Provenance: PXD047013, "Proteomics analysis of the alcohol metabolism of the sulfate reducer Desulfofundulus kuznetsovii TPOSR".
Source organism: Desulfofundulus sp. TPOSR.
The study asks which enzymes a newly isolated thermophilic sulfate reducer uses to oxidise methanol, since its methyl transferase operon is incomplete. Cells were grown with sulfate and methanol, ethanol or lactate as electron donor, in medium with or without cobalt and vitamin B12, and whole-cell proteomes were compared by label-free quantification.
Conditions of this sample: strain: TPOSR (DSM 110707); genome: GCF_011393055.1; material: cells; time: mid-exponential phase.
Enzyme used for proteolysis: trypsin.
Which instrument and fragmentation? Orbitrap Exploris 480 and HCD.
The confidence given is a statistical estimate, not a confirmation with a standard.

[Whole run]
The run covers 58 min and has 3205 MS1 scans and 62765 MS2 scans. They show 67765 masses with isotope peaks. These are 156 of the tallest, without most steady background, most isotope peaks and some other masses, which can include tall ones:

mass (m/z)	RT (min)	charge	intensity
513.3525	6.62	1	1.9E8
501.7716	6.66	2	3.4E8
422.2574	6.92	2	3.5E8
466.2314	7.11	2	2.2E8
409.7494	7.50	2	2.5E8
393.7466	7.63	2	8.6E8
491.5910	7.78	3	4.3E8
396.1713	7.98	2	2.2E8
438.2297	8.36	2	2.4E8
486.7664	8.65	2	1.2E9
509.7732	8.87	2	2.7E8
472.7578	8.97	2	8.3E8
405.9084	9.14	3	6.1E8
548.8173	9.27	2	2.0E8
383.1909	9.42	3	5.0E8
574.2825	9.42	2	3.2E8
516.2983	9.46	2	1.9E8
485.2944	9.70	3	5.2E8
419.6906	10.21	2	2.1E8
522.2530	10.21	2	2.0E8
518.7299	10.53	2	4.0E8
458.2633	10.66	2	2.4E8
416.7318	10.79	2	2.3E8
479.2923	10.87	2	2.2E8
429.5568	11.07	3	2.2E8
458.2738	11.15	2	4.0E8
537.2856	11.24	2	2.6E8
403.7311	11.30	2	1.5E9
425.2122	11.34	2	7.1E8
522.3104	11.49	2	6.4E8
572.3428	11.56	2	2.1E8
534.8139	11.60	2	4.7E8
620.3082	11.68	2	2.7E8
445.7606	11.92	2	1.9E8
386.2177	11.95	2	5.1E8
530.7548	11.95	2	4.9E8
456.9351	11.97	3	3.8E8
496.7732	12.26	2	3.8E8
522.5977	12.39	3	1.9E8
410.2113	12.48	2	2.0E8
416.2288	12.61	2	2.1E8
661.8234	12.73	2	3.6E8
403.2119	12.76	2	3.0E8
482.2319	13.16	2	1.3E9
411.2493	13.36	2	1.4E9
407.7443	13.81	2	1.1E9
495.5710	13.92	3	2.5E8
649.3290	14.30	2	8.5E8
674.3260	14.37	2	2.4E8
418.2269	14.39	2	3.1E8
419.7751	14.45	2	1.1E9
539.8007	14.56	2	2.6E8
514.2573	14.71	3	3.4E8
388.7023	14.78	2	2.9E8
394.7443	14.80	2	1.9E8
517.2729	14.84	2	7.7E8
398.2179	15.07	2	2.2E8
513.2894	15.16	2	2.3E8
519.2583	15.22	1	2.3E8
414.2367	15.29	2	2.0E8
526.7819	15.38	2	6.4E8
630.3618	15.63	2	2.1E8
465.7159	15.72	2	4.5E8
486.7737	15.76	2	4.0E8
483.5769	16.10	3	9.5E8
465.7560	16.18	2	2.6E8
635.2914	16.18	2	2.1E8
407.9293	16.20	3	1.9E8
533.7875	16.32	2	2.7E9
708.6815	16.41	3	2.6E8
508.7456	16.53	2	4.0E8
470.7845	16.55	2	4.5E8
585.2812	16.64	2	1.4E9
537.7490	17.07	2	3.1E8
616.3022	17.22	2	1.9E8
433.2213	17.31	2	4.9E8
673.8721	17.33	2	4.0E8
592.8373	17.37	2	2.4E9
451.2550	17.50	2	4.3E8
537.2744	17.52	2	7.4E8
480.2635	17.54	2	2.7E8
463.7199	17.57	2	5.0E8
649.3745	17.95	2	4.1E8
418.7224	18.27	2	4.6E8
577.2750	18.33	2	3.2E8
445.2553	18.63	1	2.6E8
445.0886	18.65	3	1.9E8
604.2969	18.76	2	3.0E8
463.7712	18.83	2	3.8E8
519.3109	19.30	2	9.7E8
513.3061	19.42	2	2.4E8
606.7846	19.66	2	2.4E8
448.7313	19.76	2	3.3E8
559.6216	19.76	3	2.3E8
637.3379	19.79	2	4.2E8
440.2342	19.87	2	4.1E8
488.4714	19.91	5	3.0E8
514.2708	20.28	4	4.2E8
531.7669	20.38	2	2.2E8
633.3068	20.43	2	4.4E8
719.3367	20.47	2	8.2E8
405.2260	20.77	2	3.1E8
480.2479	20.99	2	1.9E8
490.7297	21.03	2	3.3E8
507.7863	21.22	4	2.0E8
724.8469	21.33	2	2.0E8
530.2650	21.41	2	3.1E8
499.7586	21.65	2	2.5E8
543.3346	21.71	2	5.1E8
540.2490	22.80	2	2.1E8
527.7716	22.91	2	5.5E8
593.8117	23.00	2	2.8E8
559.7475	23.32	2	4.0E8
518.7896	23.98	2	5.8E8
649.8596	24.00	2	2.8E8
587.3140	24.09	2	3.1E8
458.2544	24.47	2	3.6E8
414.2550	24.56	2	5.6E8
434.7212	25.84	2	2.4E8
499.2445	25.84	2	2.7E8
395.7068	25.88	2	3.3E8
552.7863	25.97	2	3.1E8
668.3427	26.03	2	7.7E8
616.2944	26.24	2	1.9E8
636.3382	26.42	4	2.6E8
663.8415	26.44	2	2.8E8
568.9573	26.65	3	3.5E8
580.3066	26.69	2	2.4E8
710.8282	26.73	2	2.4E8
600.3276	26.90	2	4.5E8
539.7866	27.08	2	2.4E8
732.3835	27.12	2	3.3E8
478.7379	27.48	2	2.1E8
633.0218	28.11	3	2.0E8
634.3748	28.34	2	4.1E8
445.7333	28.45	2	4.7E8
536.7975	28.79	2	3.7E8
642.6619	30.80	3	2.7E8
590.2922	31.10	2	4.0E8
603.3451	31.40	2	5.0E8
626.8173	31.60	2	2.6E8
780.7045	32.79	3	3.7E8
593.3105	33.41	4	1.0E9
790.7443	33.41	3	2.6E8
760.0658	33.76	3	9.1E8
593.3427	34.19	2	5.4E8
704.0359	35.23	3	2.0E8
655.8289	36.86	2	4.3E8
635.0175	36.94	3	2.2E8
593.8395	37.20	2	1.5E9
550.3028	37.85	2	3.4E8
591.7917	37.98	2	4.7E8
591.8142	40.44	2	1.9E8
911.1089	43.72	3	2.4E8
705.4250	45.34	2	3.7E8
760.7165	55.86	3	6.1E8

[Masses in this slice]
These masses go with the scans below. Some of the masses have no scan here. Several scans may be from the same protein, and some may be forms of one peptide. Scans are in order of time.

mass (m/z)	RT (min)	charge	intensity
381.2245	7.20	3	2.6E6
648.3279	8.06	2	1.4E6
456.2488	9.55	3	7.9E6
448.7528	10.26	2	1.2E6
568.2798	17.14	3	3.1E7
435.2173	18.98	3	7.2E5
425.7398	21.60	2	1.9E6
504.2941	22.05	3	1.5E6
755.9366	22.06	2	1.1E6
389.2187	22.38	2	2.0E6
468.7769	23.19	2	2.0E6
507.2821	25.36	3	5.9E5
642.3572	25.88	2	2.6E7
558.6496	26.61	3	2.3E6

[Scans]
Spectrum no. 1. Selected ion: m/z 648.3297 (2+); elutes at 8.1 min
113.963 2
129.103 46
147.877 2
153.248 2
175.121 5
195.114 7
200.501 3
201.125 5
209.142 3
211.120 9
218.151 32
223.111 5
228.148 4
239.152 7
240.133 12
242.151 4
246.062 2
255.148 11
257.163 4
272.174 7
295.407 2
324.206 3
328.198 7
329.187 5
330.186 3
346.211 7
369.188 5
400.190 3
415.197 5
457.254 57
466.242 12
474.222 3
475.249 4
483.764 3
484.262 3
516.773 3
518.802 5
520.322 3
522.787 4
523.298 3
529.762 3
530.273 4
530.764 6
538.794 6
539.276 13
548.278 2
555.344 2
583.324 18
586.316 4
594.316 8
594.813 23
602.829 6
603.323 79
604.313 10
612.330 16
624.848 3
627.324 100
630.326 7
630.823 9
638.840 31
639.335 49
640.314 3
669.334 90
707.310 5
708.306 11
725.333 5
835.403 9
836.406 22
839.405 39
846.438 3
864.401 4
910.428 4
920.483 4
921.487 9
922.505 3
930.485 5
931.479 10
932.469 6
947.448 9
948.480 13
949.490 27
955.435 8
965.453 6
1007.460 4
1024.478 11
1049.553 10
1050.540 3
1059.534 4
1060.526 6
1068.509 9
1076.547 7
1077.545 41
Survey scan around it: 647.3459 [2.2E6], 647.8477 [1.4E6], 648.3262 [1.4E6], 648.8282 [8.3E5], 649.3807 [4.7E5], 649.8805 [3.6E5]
Match: ARLGGGDPDANPR
Probability correct: 99%
Peaks accounted for:
* 627.324 = b7
* 669.334 = y6
* 457.254 = y4
* 839.405 = b9
* 1024.478 = b11
* 255.148 = y2-NH3
* 211.120 = b2-NH3
* 1068.509 = y11
* 955.435 = y10
* 272.174 = y2
* 175.121 = y1
* 369.188 = y3-NH3
* 228.148 = b2
* 1007.460 = b11-NH3
* 910.428 = b10
* 324.206 = b3-NH3

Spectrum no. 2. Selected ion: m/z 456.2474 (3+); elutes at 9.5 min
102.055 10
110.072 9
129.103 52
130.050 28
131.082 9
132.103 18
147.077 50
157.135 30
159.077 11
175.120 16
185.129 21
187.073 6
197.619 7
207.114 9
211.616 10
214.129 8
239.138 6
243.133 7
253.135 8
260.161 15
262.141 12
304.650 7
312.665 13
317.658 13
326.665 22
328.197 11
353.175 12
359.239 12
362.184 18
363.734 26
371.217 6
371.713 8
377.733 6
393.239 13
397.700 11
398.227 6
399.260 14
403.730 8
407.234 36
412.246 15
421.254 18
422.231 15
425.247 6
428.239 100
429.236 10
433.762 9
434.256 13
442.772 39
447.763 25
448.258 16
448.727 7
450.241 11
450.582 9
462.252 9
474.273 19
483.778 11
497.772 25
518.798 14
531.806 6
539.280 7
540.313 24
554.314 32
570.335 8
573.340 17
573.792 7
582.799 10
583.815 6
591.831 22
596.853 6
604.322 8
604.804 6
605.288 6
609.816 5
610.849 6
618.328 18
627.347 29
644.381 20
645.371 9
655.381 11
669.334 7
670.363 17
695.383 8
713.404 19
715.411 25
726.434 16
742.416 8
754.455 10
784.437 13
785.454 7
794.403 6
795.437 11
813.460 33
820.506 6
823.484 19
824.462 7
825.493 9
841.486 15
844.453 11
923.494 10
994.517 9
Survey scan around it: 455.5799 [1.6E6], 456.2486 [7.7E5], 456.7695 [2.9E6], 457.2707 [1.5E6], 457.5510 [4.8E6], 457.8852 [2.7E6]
Match: RAGHTEAAVDLAR
Probability correct: 99%
Peaks accounted for:
* 627.347 = y6-NH3
* 715.411 = y7
* 326.665 = b6^2
* 644.381 = y6
* 474.273 = y4
* 362.184 = b7^2
* 573.340 = y5
* 175.120 = y1
* 422.231 = b4
* 317.658 = b6-H2O^2
* 359.239 = y3
* 262.141 = b5^2
* 353.175 = b7-H2O^2
* 450.241 = p-H2O^3
* 397.700 = b8^2
* 844.453 = y8
* 211.616 = b4^2
* 102.055 = immonium E
* 110.072 = immonium H
* 253.135 = b5-H2O^2
* 794.403 = b8

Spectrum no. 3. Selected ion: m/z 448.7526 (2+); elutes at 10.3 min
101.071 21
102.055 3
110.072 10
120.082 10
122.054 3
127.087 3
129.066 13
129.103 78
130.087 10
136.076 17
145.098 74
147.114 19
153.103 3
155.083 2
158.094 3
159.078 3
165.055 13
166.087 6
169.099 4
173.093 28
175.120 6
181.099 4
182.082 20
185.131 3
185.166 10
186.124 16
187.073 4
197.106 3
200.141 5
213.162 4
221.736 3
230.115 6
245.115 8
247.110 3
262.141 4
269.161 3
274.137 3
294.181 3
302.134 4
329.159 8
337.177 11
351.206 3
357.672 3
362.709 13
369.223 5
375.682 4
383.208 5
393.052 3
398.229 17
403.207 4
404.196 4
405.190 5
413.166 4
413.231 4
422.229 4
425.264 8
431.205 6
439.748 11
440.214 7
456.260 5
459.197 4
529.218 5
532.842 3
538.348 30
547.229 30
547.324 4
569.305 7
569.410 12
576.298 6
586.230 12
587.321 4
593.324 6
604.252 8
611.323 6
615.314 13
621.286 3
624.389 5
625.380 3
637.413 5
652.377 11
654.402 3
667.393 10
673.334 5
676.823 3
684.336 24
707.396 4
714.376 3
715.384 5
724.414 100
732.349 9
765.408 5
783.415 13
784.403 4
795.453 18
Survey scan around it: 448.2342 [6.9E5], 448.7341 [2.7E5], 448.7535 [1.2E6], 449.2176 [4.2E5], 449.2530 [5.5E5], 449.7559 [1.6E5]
Match: TAGEIRHL
Probability correct: 99%
Peaks accounted for:
* 724.414 = y6
* 145.098 = a2
* 538.348 = y4
* 173.093 = b2
* 795.453 = y7
* 398.229 = y7^2
* 362.709 = y6^2
* 439.748 = p-H2O^2
* 667.393 = y5
* 110.072 = immonium H
* 425.264 = y3
* 230.115 = b3
* 611.323 = b6-NH3
* 456.260 = int GEIR
* 765.408 = b7
* 383.208 = b7^2
* 102.055 = immonium E
* 269.161 = y2
* 155.083 = b2-H2O

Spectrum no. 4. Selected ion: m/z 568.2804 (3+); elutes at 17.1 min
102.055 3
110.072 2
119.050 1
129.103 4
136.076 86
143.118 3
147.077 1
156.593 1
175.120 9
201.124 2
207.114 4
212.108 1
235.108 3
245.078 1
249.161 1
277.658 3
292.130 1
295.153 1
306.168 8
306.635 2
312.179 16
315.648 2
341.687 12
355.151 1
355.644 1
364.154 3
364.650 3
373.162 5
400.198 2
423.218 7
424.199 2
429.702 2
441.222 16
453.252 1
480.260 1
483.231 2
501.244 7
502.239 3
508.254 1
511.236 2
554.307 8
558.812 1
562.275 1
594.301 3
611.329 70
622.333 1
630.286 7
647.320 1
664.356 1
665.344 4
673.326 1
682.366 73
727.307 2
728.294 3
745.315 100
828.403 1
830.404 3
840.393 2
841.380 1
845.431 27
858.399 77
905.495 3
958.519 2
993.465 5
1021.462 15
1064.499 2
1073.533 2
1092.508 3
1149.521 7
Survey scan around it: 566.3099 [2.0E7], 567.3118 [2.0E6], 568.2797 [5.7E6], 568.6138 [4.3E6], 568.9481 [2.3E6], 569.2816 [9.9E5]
Match: RENTEDLYAGIEHR
Probability correct: 99%
Peaks accounted for:
* 745.315 = b6
* 136.076 = immonium Y
* 858.399 = b7
* 682.366 = y6
* 611.329 = y5
* 845.431 = y7
* 312.179 = y2
* 441.222 = y3
* 1021.462 = b8
* 341.687 = y6^2
* 175.120 = y1
* 554.307 = y4
* 306.168 = y5^2
* 501.244 = b4
* 423.218 = y7^2
* 630.286 = b5
* 1149.521 = b10
* 993.465 = a8
* 373.162 = b6^2
* 207.114 = int YA-CO
* 665.344 = y6-NH3
* 102.055 = immonium E
* 728.294 = b6-NH3
* 1092.508 = b9
* 277.658 = y4^2
* 830.404 = a7
* 594.301 = y5-NH3
* 364.154 = b6-H2O^2
* 235.108 = int YA
* 364.650 = b6-NH3^2
* 315.648 = b5^2
* 1073.533 = y9
* 429.702 = b7^2
* 400.198 = b3
* 110.072 = immonium H
* 840.393 = b7-H2O
* 511.236 = b8^2
* 958.519 = y8
* 483.231 = b4-H2O
* 424.199 = y3-NH3
* 1064.499 = a9
* 727.307 = b6-H2O
* 295.153 = y2-NH3
* 664.356 = y6-H2O
* 245.078 = int ED
* 292.130 = int YAG
* 828.403 = y7-NH3
* 156.593 = y2^2
* 841.380 = b7-NH3
* 212.108 = y3-H2O^2
* 562.275 = p-H2O^3

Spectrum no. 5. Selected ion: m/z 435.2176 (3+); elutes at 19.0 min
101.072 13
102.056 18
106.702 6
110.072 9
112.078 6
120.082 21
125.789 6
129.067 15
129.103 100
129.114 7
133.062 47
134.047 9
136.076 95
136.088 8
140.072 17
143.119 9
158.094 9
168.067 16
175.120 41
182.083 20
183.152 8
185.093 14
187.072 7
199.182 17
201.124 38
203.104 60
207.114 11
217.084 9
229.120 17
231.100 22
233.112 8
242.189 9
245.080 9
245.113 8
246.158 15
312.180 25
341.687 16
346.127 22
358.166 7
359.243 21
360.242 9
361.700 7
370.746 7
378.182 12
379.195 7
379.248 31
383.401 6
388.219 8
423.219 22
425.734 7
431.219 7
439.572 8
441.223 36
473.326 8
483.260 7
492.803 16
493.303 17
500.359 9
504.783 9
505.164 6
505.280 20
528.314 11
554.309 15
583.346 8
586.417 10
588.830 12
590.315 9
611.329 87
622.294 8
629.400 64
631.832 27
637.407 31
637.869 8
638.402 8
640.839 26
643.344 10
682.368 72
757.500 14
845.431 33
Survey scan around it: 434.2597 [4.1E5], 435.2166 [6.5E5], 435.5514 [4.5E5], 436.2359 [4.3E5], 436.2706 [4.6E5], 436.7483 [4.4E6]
Compared with scan 4, this peptide measures about 399.19 Da lighter. Shared peaks include that scan's y2, y3, y4, y5, y6, y6^2, y7 and y7^2. Moved by the same mass: that scan's b5 to 231.100 (b2 here), b6 to 346.127 (b3 here).
Match: TEDLYAGIEHR
Probability correct: 99%
Peaks accounted for:
* 136.076 = immonium Y
* 611.329 = y5
* 682.368 = y6
* 203.104 = a2
* 175.120 = y1
* 441.223 = y3
* 845.431 = y7
* 312.180 = y2
* 423.219 = y7^2
* 231.100 = b2
* 346.127 = b3
* 102.056 = immonium E
* 341.687 = y6^2
* 554.309 = y4
* 158.094 = y1-NH3
* 110.072 = immonium H
* 358.166 = int EDL
* 129.114 = immonium R

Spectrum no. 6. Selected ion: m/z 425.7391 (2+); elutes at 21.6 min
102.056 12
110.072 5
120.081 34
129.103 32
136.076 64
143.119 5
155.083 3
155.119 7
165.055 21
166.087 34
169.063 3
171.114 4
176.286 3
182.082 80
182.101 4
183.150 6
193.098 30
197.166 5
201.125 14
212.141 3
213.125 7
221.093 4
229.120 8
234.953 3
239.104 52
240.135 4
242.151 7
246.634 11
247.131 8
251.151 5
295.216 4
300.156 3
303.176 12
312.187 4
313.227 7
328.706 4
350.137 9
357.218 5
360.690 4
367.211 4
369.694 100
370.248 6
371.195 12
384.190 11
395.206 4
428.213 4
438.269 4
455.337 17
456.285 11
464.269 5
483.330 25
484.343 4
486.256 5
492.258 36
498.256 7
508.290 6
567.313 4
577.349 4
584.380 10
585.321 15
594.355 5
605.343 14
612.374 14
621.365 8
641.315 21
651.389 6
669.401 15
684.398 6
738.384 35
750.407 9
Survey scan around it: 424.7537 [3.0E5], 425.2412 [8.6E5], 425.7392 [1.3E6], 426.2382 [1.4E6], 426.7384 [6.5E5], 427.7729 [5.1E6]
Match: KIAGLEGY
Probability correct: 98%
Peaks accounted for:
* 182.082 = y1
* 136.076 = immonium Y
* 239.104 = y2
* 483.330 = b5
* 455.337 = a5
* 669.401 = b7
* 612.374 = b6
* 371.195 = int AGLE
* 102.056 = immonium E
* 584.380 = a6
* 350.137 = y3-H2O
* 313.227 = b3
* 242.151 = int IAG
* 651.389 = b7-H2O
* 370.248 = b4
* 594.355 = b6-H2O
* 221.093 = y2-H2O
* 295.216 = b3-H2O
* 300.156 = int GLE

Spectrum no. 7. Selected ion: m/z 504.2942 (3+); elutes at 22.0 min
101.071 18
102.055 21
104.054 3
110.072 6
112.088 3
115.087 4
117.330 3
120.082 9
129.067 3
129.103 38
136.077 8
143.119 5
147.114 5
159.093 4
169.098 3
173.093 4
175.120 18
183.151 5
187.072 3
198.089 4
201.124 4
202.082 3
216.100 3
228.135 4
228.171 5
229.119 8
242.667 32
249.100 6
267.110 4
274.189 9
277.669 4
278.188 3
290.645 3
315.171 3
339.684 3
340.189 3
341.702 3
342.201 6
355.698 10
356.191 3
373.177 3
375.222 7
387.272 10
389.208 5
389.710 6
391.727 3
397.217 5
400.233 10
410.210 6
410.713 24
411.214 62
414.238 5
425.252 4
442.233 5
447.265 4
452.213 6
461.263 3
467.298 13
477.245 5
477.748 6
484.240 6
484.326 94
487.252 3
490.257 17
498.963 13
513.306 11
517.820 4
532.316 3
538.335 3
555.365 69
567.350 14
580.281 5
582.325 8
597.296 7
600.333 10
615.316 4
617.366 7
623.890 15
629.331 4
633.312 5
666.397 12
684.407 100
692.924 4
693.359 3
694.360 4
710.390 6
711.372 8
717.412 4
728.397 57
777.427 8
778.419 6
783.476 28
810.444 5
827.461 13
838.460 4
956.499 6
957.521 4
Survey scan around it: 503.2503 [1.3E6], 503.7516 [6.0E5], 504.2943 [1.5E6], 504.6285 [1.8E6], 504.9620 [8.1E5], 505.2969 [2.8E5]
Match: VKGDLSQVEAPLVR
Probability correct: 98%
Peaks accounted for:
* 684.407 = y6
* 484.326 = y4
* 555.365 = y5
* 728.397 = b7
* 242.667 = y4^2
* 783.476 = y7
* 102.055 = immonium E
* 101.071 = immonium Q
* 175.120 = y1
* 827.461 = b8
* 467.298 = y4-NH3
* 666.397 = y6-H2O
* 513.306 = b5
* 387.272 = y3
* 600.333 = b6
* 355.698 = b7-H2O^2
* 274.189 = y2
* 229.119 = int DL
* 582.325 = b6-H2O
* 711.372 = b7-NH3
* 710.390 = b7-H2O
* 956.499 = b9
* 414.238 = b8^2
* 228.171 = b2
* 810.444 = b8-NH3
* 228.135 = int QV
* 201.124 = int LS
* 198.089 = int SQ-H2O
* 447.265 = y8-H2O^2
* 112.088 = immonium R-NH3
* 216.100 = int SQ
* 356.191 = b7-NH3^2
* 538.335 = y5-NH3
* 278.188 = y5^2
* 169.098 = int AP

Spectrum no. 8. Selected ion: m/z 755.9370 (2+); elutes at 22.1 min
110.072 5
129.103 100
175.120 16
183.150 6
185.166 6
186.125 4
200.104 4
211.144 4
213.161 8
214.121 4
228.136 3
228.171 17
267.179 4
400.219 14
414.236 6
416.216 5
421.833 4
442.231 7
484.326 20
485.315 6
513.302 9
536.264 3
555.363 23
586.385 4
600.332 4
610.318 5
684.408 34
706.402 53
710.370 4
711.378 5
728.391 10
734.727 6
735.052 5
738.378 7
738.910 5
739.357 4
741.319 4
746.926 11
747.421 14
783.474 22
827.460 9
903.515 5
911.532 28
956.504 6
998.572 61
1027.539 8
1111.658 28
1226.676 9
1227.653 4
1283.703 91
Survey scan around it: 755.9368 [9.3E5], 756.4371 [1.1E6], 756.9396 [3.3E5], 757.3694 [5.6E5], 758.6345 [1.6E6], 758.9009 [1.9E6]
The same neutral mass as scan 7, at another charge and at about the same time. Shared peaks include scan 7's b8, b8^2, b9, y1, y4, y5, y6 and y7.
Match: VKGDLSQVEAPLVR
Probability correct: 99%
Peaks accounted for:
* 1283.703 = y12
* 998.572 = y9
* 706.402 = y13^2
* 684.408 = y6
* 1111.658 = y10
* 911.532 = y8
* 555.363 = y5
* 783.474 = y7
* 484.326 = y4
* 228.171 = b2
* 175.120 = y1
* 400.219 = b4
* 747.421 = p-NH3^2
* 746.926 = p-H2O^2
* 728.391 = b7
* 827.460 = b8
* 1226.676 = y11
* 513.302 = b5
* 1027.539 = b10
* 213.161 = int LV
* 414.236 = b8^2
* 185.166 = int LV-CO
* 956.504 = b9
* 711.378 = b7-NH3
* 600.332 = b6
* 211.144 = b2-NH3
* 186.125 = int KG
* 267.179 = b3-H2O
* 228.136 = int QV

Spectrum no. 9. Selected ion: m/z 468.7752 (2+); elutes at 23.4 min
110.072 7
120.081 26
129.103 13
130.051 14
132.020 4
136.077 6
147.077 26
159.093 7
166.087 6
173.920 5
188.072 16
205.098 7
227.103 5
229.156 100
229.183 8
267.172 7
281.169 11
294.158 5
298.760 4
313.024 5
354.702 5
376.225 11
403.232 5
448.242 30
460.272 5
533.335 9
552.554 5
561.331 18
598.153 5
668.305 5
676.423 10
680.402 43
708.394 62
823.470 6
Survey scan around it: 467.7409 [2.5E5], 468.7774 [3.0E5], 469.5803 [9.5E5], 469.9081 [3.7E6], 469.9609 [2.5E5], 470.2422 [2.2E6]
Match: RPGHIFPL
Probability correct: 90%
Peaks accounted for:
* 229.156 = y2
* 708.394 = b6
* 680.402 = a6
* 448.242 = b4
* 120.081 = immonium F
* 561.331 = b5
* 376.225 = y3
* 281.169 = b5^2
* 533.335 = a5
* 110.072 = immonium H
* 354.702 = b6^2
* 403.232 = b7^2
* 460.272 = p-NH3^2
* 294.158 = b3-NH3

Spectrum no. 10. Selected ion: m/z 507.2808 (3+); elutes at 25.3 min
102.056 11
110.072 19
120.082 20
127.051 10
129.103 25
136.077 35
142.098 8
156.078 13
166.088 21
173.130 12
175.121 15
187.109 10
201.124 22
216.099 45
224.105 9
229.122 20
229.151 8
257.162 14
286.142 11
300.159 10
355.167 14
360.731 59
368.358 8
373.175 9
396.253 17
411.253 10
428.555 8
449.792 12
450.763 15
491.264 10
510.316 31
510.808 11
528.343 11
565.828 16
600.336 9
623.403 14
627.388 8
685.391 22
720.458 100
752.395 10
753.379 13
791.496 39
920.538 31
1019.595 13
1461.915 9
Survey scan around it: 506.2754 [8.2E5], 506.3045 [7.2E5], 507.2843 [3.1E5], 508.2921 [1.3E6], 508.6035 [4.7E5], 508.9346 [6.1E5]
Match: GDLSQVEAPLVRVH
Probability correct: 99%
Peaks accounted for:
* 720.458 = y6
* 360.731 = y6^2
* 216.099 = int SQ
* 791.496 = y7
* 510.316 = y4
* 920.538 = y8
* 201.124 = int LS
* 229.122 = int DL
* 110.072 = immonium H
* 396.253 = y7^2
* 565.828 = y10-NH3^2
* 623.403 = y5
* 355.167 = b4-H2O
* 156.078 = y1
* 173.130 = int LS-CO
* 286.142 = b3
* 102.056 = immonium E
* 411.253 = y3
* 300.159 = int VEA
* 373.175 = b4

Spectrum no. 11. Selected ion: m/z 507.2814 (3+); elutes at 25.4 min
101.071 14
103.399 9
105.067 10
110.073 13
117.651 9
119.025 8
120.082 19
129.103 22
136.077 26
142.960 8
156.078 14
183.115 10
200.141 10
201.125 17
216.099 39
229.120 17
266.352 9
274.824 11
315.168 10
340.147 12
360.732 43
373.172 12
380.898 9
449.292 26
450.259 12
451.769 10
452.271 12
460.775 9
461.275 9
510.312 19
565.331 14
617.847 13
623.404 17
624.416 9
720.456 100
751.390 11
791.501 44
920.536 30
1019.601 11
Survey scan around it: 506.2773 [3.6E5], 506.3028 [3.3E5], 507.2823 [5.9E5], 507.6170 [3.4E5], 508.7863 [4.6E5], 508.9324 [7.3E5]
The same precursor as scan 10 and at about the same time. The peaks in common include scan 10's b4, y1, y4, y5, y6, y6^2, y7 and y8.
Match: GDLSQVEAPLVRVH
Probability correct: 99%
Peaks accounted for:
* 720.456 = y6
* 791.501 = y7
* 360.732 = y6^2
* 216.099 = int SQ
* 920.536 = y8
* 510.312 = y4
* 623.404 = y5
* 201.125 = int LS
* 229.120 = int DL
* 156.078 = y1
* 101.071 = immonium Q
* 565.331 = y10-H2O^2
* 617.847 = y11^2
* 110.073 = immonium H
* 373.172 = b4
* 1019.601 = y9
* 183.115 = int LS-H2O
* 451.769 = y8-H2O^2
* 315.168 = int SQV
* 461.275 = y8^2 13C
* 460.775 = y8^2

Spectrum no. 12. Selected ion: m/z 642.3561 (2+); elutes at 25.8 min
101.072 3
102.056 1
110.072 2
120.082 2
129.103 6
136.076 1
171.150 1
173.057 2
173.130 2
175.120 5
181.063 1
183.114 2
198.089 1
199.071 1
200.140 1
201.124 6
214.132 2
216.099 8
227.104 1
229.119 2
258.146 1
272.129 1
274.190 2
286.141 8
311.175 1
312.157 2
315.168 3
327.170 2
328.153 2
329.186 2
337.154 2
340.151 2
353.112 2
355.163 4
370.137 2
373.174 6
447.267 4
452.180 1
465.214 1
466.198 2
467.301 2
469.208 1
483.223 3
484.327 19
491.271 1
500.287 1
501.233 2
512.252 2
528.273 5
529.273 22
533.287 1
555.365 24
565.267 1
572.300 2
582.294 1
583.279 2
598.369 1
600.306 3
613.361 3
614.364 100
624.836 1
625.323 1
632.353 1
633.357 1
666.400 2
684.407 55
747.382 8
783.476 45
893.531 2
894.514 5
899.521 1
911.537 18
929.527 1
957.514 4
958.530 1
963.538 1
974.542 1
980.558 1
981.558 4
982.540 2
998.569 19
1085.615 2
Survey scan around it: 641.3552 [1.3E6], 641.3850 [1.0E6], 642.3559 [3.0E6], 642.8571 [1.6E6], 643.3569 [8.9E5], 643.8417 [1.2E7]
Relative to scan 8, the neutral mass is about 227.16 Da lighter. Recurring here: that scan's y1, y4, y5, y6, y7, y8 and y9. Moved by the same mass: scan 8's b4 to 173.057 (b2 here), b5 to 286.141 (b3 here), b6 to 373.174 (b4 here), b7 to 501.233 (b5 here), b8 to 600.306 (b6 here).
Match: GDLSQVEAPLVR
Probability correct: 99%
Peaks accounted for:
* 684.407 = y6
* 783.476 = y7
* 555.365 = y5
* 484.327 = y4
* 998.569 = y9
* 911.537 = y8
* 286.141 = b3
* 216.099 = int SQ
* 201.124 = int LS
* 373.174 = b4
* 894.514 = y8-NH3
* 175.120 = y1
* 447.267 = y8-H2O^2
* 355.163 = b4-H2O
* 101.072 = immonium Q
* 483.223 = b5-H2O
* 315.168 = int SQV
* 600.306 = b6
* 173.057 = b2
* 666.400 = y6-H2O
* 501.233 = b5
* 229.119 = int DL
* 467.301 = y4-NH3
* 329.186 = int LSQ
* 893.531 = y8-H2O
* 274.190 = y2
* 583.279 = b6-NH3
* 173.130 = int LS-CO
* 183.114 = int LS-H2O
* 258.146 = a3
* 582.294 = b6-H2O
* 980.558 = y9-H2O
* 102.056 = immonium E
* 491.271 = y9-NH3^2
* 311.175 = int LSQ-H2O
* 198.089 = int SQ-H2O

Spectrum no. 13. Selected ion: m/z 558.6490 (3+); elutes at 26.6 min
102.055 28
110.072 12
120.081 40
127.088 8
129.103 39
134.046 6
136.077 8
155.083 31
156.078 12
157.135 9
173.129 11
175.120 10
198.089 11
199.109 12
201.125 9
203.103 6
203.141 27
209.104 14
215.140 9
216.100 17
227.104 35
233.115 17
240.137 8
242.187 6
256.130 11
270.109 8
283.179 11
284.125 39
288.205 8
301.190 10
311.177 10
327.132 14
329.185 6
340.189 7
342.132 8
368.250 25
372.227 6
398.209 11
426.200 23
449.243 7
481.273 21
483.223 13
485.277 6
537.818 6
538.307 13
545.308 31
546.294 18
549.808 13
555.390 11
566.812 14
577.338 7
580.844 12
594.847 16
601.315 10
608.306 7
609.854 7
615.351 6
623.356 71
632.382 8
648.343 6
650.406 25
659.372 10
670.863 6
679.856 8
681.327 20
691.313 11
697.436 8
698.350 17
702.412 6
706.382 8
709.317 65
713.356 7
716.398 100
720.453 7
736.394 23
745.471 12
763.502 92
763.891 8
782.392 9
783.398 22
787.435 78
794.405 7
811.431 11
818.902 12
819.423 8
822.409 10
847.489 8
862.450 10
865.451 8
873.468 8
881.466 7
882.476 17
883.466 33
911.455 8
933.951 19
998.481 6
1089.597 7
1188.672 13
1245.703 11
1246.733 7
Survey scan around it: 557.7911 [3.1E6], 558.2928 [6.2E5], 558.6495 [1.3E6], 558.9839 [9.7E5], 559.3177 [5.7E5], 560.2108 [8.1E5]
Match: AHKVTLIPGDGVGPEIA
Probability correct: 75%
Peaks accounted for:
* 763.502 = b7
* 623.356 = b13^2
* 545.308 = b11^2
* 102.055 = immonium E
* 203.141 = y2
* 650.406 = b6
* 736.394 = b15^2
* 594.847 = b12^2
* 209.104 = b2
* 1188.672 = b12
* 745.471 = b7-H2O
* 110.072 = immonium H
* 1245.703 = b13
* 632.382 = b6-H2O
* 911.455 = y10
* 1089.597 = b11

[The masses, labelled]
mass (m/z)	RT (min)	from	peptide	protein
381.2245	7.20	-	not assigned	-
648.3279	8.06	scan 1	ARLGGGDPDANPR	Probable transcriptional regulatory protein SAMN02745219_01919 (A0A1M6H737)
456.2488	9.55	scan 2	RAGHTEAAVDLAR	ribBA
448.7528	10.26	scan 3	TAGEIRHL	Probable transcriptional regulatory protein SAMN02745219_01919 (A0A1M6H737)
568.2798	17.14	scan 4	RENTEDLYAGIEHR	Isocitrate dehydrogenase (NAD+) (A0A1M6ISS6)
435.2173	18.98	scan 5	TEDLYAGIEHR	Isocitrate dehydrogenase (NAD+) (A0A1M6ISS6)
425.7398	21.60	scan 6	KIAGLEGY	ribBA
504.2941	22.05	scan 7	VKGDLSQVEAPLVR	ribBA
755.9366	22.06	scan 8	VKGDLSQVEAPLVR	ribBA
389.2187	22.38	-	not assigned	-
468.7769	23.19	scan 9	RPGHIFPL	ribBA
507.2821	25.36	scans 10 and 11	GDLSQVEAPLVRVH	ribBA
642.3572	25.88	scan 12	GDLSQVEAPLVR	ribBA
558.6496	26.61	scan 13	AHKVTLIPGDGVGPEIA (uncertain)	Isocitrate dehydrogenase (NAD+) (A0A1M6ISS6), if the peptide is right

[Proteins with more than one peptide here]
- Scans 1 and 3: 2 peptides of Probable transcriptional regulatory protein SAMN02745219_01919 (SAMN02745219_01919, A0A1M6H737, Desulfofundulus thermosubterraneus). These scans cover residues 36-48 and 109-116 of its 242 residues.
- Scans 2, 6, 7, 8, 9, 10, 11 and 12: 6 peptides of Riboflavin biosynthesis protein RibBA (ribBA, A0A1M6KFX9, Desulfofundulus thermosubterraneus). These scans cover residues 124-131, 141-153, 240-255 and 358-365 of its 405 residues.
- Scans 4 and 5: 2 peptides of Isocitrate dehydrogenase (NAD+) (SAMN02745219_02406, A0A1M6ISS6, Desulfofundulus thermosubterraneus). These scans cover residues 117-130 of its 334 residues. Scan 13 may belong here too.